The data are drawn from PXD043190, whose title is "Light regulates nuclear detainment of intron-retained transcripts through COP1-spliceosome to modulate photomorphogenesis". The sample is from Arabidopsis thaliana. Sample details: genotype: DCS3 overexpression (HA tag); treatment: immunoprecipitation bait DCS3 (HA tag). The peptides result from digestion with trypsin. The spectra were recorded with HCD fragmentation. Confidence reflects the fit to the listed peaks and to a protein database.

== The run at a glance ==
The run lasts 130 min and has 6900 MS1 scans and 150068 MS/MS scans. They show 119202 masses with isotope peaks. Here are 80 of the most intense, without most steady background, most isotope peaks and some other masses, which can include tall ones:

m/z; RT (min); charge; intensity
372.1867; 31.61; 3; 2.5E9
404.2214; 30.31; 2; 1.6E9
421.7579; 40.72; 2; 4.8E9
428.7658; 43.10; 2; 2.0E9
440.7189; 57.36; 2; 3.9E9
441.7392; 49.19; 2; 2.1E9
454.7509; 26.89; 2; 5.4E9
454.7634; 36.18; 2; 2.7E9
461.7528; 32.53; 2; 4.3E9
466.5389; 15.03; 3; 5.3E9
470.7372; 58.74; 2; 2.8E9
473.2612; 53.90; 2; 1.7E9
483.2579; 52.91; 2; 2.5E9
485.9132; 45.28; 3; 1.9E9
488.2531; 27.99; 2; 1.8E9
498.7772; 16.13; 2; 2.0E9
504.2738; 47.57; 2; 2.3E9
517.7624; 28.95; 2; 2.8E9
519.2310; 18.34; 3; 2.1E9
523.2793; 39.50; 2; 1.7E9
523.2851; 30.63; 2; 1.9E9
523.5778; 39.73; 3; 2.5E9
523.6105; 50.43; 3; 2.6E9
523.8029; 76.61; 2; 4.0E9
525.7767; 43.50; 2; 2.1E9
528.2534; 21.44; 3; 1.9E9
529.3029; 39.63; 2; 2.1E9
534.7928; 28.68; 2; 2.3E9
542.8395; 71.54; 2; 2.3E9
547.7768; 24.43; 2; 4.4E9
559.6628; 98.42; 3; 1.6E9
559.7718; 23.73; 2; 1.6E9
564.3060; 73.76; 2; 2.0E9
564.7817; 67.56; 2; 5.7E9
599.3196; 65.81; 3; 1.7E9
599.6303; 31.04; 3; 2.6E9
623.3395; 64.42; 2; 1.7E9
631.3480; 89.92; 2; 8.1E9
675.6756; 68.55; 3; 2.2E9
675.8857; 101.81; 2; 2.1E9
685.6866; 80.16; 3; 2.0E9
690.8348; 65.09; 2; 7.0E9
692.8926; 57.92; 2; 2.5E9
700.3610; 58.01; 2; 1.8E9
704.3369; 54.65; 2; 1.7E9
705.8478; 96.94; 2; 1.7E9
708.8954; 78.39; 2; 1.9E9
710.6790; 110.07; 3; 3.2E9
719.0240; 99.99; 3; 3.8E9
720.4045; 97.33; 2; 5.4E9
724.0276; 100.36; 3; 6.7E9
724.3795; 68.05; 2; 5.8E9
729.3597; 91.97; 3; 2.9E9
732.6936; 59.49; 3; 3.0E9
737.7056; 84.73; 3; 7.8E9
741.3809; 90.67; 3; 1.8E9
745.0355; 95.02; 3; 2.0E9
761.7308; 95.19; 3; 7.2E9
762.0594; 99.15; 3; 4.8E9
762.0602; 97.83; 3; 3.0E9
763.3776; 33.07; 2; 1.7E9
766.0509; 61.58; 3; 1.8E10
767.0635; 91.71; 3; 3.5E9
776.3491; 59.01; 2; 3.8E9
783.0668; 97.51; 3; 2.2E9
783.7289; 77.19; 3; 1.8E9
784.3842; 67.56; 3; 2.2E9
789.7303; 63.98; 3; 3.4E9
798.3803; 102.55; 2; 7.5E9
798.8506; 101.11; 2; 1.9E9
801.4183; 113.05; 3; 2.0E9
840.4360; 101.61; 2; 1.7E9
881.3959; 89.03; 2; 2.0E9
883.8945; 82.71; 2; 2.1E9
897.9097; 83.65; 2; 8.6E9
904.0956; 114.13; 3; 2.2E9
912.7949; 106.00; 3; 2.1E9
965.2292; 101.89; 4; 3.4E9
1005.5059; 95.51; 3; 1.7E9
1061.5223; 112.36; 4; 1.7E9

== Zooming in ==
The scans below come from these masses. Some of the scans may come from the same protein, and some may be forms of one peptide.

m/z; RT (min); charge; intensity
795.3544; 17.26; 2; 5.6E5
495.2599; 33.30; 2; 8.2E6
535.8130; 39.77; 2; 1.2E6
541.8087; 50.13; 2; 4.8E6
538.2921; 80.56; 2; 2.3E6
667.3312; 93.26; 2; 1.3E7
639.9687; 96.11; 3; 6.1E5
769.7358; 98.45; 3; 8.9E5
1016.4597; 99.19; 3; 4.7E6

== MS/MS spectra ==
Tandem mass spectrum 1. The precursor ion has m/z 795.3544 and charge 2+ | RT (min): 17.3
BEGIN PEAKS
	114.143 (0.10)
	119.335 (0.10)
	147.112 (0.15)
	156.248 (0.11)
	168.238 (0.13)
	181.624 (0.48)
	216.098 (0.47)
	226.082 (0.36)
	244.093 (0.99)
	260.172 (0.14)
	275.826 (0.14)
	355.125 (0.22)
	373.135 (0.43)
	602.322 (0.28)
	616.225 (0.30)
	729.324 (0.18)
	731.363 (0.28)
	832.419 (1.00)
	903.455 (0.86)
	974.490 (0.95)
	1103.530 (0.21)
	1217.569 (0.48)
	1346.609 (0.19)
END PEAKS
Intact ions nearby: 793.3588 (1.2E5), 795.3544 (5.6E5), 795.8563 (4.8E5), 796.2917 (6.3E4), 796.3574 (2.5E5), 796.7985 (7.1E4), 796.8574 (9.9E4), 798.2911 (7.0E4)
Assignments:
* 147.112 = y1 +K
* 602.322 = y5
* 731.363 = y6 +E
* 832.419 = y7 +T
* 903.455 = y8 +A
* 974.490 = y9 +A
* 1103.530 = y10 +E
* 1217.569 = y11 +N
* 1346.609 = y12 +E
* 244.093 = b2 +NE
* 373.135 = b3 +E
* 616.225 = b5 +NE
* 729.324 = y13-H2O(2+)
* 226.082 = b2-H2O
* 355.125 = b3-H2O
* 216.098 = a2
Top candidate: NEENEAATENNQVK [confident, 99%]

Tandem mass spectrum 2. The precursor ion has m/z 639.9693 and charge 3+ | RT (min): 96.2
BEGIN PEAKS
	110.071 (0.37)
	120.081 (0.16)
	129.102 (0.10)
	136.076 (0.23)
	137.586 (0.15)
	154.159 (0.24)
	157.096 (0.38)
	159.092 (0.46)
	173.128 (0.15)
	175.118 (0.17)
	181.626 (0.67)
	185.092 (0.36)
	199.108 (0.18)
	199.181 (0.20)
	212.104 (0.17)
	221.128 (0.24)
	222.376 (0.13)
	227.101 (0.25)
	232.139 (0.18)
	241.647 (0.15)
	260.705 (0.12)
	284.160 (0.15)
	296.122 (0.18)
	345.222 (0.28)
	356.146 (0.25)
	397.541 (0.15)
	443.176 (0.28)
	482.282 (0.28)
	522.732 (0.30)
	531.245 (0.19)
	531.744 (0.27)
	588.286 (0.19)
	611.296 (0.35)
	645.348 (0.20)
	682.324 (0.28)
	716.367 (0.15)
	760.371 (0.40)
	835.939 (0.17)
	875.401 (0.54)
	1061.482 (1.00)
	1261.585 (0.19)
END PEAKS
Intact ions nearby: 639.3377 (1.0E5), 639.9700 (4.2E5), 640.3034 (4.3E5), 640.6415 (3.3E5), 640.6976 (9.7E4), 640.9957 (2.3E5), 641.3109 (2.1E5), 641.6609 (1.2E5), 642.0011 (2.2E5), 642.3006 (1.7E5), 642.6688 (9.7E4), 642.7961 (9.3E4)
Assignments:
* 175.118 = y1 +R
* 232.139 = y2 +G
* 345.222 = y3 +L
* 482.282 = y4 +H
* 241.647 = y4(2+)
* 645.348 = y5 +Y
* 760.371 = y6 +D
* 875.401 = y7 +D
* 1061.482 = y8 +W
* 531.245 = y8(2+)
* 1261.585 = y10 +SI
* 185.092 = b2 +SP
* 443.176 = b4 +EE
* 522.732 = y8-NH3(2+)
* 296.122 = b3-H2O
* 157.096 = a2
* 199.108 = int PE-CO
* 227.101 = int PE
* 356.146 = int PEE
* 110.071 = imm(H)
* 136.076 = imm(Y)
* 159.092 = imm(W)
Top candidate: SPEELTSIWDDYHLGR [confident, 99%]

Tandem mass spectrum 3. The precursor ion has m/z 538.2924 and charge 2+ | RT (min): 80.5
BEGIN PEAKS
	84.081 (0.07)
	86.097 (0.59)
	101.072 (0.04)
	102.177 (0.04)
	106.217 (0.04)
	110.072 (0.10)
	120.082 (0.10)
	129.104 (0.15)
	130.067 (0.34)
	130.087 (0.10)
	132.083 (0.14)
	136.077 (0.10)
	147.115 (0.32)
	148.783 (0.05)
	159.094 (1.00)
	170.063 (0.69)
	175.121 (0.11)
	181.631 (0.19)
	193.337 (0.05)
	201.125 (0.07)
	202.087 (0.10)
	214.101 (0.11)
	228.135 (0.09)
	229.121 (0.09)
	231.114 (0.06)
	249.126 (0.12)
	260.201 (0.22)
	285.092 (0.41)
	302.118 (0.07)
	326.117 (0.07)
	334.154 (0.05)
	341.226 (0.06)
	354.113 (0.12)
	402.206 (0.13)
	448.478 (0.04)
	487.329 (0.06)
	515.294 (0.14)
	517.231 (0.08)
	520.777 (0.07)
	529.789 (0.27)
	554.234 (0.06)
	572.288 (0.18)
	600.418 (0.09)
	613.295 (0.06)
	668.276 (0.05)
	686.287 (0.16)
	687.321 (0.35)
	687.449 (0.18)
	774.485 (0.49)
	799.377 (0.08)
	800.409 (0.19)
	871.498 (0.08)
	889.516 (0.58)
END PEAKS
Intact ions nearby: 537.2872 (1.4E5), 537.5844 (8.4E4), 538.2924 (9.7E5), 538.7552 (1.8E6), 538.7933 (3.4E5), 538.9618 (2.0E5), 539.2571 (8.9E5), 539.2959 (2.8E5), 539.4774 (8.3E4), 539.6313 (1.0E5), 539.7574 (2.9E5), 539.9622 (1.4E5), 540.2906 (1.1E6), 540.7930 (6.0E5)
Assignments:
* 147.115 = y1 +K
* 260.201 = y2 +L
* 487.329 = y4 +NI
* 600.418 = y5 +L
* 687.449 = y6 +S
* 774.485 = y7 +S
* 889.516 = y8 +D
* 302.118 = b2 +WD
* 129.104 = y1-H2O
* 130.087 = y1-NH3
* 871.498 = y8-H2O
* 686.287 = b6-NH3
* 799.377 = b7-NH3
* 529.789 = precursor-NH3(2+)
* 201.125 = int SL
* 341.226 = int LNI
* 402.206 = int SSLN
* 84.081 = imm(K-NH3)
* 86.097 = imm(L/I)
* 159.094 = imm(W)
Top candidate: WDSSLNILK [confident, 99%]

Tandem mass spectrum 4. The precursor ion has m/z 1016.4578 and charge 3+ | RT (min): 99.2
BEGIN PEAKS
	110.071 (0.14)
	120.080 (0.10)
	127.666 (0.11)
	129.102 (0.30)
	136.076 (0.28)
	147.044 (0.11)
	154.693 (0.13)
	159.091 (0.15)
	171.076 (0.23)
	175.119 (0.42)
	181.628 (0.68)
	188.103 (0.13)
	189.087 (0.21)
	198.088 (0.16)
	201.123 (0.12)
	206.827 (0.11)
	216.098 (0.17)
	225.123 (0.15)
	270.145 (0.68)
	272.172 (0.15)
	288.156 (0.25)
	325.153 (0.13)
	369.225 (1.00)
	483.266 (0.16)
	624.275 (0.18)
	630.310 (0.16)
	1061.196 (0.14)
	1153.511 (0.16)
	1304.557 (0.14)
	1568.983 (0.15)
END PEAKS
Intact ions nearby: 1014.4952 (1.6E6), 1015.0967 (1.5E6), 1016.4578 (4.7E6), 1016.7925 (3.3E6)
Assignments: none
Top candidate: no reliable match

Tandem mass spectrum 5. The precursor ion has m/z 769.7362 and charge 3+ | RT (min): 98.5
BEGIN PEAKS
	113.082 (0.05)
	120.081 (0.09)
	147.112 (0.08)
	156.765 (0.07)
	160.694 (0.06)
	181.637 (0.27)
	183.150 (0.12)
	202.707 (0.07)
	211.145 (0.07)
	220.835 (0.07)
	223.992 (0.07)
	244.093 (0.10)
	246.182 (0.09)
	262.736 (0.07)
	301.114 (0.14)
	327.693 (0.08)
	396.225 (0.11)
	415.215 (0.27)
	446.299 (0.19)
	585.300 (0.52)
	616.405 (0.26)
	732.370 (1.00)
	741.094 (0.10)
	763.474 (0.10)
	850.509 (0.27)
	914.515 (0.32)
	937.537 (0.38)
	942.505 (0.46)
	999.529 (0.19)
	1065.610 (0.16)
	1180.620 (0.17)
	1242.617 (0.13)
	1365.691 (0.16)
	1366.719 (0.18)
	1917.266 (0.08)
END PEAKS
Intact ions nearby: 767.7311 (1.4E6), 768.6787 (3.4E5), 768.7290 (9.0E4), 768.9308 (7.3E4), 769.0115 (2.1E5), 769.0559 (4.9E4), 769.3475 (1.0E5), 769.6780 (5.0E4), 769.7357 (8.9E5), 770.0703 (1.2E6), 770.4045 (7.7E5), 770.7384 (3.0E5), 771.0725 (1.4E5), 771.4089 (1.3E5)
Assignments:
* 147.112 = y1 +K
* 246.182 = y2 +V
* 446.299 = y4 +SL
* 616.405 = y6 +GL
* 763.474 = y7 +F
* 850.509 = y8 +S
* 937.537 = y9 +S
* 1180.620 = y11 +DQ
* 585.300 = b5
* 732.370 = b6 +F
* 415.215 = b7(2+) +P
* 942.505 = b8 +I
* 999.529 = b9 +G
* 1242.617 = b11 +QD
* 914.515 = a8
* 183.150 = int PI-CO
* 211.145 = int PI
* 244.093 = int QD
* 301.114 = int GQD
* 396.225 = int PIGQ
* 120.081 = imm(F)
Top candidate: LREADFPIGQDQSSFGLSLVK [confident, 99%]

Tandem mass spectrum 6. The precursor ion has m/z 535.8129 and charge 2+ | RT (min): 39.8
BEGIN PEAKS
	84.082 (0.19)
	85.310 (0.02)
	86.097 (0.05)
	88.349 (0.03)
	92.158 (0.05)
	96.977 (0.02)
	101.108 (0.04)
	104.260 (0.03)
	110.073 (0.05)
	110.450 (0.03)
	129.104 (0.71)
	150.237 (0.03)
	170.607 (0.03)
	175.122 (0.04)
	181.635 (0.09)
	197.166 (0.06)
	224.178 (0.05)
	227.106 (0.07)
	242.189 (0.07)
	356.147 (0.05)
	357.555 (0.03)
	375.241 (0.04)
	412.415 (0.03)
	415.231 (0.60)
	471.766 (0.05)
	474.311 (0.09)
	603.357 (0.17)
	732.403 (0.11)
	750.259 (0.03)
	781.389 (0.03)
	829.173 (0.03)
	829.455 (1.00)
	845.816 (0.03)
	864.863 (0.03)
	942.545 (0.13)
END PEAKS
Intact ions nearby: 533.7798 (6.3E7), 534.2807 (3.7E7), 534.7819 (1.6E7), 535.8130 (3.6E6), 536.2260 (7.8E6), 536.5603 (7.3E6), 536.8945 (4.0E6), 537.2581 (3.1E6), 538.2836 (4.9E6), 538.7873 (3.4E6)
Assignments:
* 175.122 = y1 +R
* 375.241 = y3 +SL
* 474.311 = y4 +V
* 603.357 = y5 +E
* 732.403 = y6 +E
* 829.455 = y7 +P
* 415.231 = y7(2+)
* 942.545 = y8 +L
* 242.189 = b2 +KL
* 224.178 = b2-H2O
* 101.108 = a1
* 227.106 = int PE
* 84.082 = imm(K-NH3)
* 86.097 = imm(L/I)
Top candidate: KLPEEVSLR [confident, 99%]

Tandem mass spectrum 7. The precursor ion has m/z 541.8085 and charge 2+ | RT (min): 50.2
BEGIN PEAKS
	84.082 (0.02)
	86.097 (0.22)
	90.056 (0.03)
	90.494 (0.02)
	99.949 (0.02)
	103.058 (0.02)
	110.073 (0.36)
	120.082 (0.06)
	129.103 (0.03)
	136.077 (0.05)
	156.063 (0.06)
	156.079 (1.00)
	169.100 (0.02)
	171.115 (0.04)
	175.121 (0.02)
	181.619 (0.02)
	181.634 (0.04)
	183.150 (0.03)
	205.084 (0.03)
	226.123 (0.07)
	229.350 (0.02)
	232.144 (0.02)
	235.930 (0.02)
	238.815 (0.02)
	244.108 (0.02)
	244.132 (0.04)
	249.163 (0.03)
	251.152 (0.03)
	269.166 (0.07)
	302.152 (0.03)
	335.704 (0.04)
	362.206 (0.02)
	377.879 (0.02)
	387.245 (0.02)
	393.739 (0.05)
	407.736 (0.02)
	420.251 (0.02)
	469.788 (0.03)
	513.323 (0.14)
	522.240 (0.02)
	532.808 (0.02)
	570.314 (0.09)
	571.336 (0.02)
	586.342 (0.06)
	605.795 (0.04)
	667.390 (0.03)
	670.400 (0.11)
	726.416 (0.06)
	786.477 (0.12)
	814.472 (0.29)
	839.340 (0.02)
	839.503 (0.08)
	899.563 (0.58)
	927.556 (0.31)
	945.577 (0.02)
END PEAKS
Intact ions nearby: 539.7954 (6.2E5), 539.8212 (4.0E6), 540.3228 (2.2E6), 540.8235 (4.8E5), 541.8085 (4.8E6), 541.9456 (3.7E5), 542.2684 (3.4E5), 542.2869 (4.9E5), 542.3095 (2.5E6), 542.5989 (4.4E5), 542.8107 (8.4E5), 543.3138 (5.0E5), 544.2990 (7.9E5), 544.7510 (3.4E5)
Assignments:
* 156.079 = y1 +H
* 269.166 = y2 +I
* 570.314 = y5 +PGF
* 726.416 = y6 +R
* 839.503 = y7 +L
* 420.251 = y7(2+)
* 469.788 = y8(2+) +V
* 244.132 = b3 +GSV
* 513.323 = b5 +LR
* 667.390 = b7 +PG
* 814.472 = b8 +F
* 407.736 = b8(2+)
* 927.556 = b9 +I
* 251.152 = y2-H2O
* 226.123 = b3-H2O
* 786.477 = a8
* 899.563 = a9
* 532.808 = precursor-H2O(2+)
* 302.152 = int PGF
* 86.097 = imm(L/I)
* 110.073 = imm(H)
* 120.082 = imm(F)
Top candidate: GSVLRPGFIH [confident, 99%]

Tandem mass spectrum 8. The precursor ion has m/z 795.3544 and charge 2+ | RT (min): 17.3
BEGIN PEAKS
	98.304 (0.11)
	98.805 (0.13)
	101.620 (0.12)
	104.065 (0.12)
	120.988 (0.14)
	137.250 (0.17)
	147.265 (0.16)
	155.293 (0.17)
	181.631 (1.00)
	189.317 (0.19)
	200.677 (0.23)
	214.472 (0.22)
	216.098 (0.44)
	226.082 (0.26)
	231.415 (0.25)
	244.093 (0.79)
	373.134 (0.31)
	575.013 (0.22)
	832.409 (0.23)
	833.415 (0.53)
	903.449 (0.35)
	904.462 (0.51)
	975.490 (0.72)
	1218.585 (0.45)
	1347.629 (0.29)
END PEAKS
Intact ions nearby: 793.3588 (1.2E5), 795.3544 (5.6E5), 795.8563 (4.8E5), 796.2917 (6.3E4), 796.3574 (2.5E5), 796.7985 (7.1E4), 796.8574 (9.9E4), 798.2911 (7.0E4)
The same precursor as scan 1 and at about the same time. The peaks in common include scan 1's b2, b3, y7 and y8.
Assignments:
* 832.409 = y7
* 903.449 = y8 +A
* 244.093 = b2 +NE
* 373.134 = b3 +E
* 226.082 = b2-H2O
* 216.098 = a2
Top candidate: NEENEAATENNQVK [probable, 90%]

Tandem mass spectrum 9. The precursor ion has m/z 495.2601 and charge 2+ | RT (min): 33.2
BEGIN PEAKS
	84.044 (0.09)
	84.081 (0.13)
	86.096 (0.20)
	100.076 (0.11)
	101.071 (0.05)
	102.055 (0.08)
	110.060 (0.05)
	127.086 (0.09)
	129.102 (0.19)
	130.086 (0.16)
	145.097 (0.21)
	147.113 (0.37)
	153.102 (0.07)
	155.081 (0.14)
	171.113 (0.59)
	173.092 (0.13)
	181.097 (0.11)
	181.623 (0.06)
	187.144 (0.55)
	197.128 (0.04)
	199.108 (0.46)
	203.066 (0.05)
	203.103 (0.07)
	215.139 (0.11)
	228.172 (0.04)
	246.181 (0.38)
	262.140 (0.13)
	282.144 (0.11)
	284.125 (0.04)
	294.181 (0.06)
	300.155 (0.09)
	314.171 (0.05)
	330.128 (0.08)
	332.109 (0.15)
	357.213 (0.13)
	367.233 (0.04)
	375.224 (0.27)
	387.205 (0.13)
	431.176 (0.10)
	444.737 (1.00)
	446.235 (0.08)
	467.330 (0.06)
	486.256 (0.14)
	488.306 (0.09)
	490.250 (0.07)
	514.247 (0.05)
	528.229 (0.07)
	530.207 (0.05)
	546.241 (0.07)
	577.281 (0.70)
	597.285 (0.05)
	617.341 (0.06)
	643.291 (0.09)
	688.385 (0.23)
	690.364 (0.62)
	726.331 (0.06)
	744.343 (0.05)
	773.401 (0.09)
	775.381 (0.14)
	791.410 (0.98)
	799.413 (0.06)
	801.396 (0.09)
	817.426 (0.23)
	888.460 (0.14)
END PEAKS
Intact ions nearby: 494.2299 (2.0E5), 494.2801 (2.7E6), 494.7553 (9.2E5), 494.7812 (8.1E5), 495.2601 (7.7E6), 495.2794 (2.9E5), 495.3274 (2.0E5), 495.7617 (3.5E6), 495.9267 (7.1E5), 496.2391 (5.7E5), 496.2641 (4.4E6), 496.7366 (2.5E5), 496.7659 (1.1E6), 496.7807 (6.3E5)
Assignments:
* 147.113 = y1 +K
* 262.140 = y2 +D
* 375.224 = y3 +L
* 488.306 = y4 +I
* 617.341 = y5 +E
* 688.385 = y6 +A
* 817.426 = y7 +E
* 173.092 = b2 +AT
* 129.102 = y1-H2O
* 130.086 = y1-NH3
* 357.213 = y3-H2O
* 799.413 = y7-H2O
* 155.081 = b2-H2O
* 284.125 = b3-H2O
* 597.285 = b6-H2O
* 145.097 = a2
* 486.256 = precursor-H2O(2+)
* 314.171 = int AEI
* 330.128 = int EAE
* 431.176 = int TEAE
* 84.044 = imm(E-H2O)
* 84.081 = imm(K-NH3)
* 86.096 = imm(L/I)
* 102.055 = imm(E)
Top candidate: ATEAEILDK [confident, 99%]

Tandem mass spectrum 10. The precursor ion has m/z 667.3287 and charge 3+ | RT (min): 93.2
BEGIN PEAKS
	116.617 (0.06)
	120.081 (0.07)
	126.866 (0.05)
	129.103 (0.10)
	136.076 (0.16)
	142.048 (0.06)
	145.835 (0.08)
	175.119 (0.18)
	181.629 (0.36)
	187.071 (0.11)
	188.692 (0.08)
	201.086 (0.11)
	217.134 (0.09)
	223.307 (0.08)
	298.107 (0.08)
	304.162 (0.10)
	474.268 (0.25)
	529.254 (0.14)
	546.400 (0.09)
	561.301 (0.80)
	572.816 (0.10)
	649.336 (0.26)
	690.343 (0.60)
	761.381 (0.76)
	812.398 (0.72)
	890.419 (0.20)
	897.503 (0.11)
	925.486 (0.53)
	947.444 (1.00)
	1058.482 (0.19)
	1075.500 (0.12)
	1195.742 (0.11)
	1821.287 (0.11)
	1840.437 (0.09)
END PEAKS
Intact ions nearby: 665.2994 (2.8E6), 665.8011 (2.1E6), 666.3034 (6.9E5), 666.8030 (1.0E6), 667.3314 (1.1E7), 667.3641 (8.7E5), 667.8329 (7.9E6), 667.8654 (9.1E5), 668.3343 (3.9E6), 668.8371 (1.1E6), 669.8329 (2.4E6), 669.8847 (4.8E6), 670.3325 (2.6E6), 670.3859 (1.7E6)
Assignments:
* 175.119 = y1 +R
* 304.162 = y2 +E
* 474.268 = y4 +GL
* 561.301 = y5 +S
* 690.343 = y6 +E
* 761.381 = y7 +A
* 890.419 = y8 +E
* 947.444 = y9 +G
* 1075.500 = y10 +Q
* 649.336 = b5
* 812.398 = b6 +Y
* 925.486 = b7 +L
* 1058.482 = y10-NH3
* 529.254 = y10-H2O(2+)
* 187.071 = int GE
* 201.086 = int EA
* 120.081 = imm(F)
* 136.076 = imm(Y)
Top candidate: KPFFEYLQGEAESGLER [confident, 99%]

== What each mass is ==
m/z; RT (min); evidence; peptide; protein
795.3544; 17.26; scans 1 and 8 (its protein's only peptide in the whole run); NEENEAATENNQVK; At2g34300 (rests on one peptide)
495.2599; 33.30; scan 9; ATEAEILDK; NAD(P)-binding Rossmann-fold superfamily protein (Q949S7)
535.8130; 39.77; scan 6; KLPEEVSLR; MSR1
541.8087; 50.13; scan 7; GSVLRPGFIH; NAD(P)-binding Rossmann-fold superfamily protein (Q949S7)
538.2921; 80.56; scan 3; WDSSLNILK; MSR1
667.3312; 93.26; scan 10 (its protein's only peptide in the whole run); KPFFEYLQGEAESGLER; ARI5 (rests on one peptide)
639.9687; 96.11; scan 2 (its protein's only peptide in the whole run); SPEELTSIWDDYHLGR; hypothetical protein (A0A7G2EH92) (rests on one peptide)
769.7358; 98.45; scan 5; LREADFPIGQDQSSFGLSLVK; TOC159
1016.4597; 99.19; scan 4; no label; -

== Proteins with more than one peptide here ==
- Scans 3 and 6: 2 peptides of Protein MANNAN SYNTHESIS-RELATED 1 (MSR1, Q9LU40). These scans cover residues 161-169 and 313-321 of its 422 residues.
- Scans 7 and 9: 2 peptides of NAD(P)-binding Rossmann-fold superfamily protein (At5g15910, Q949S7). These scans cover residues 170-178 and 183-192 of its 269 residues.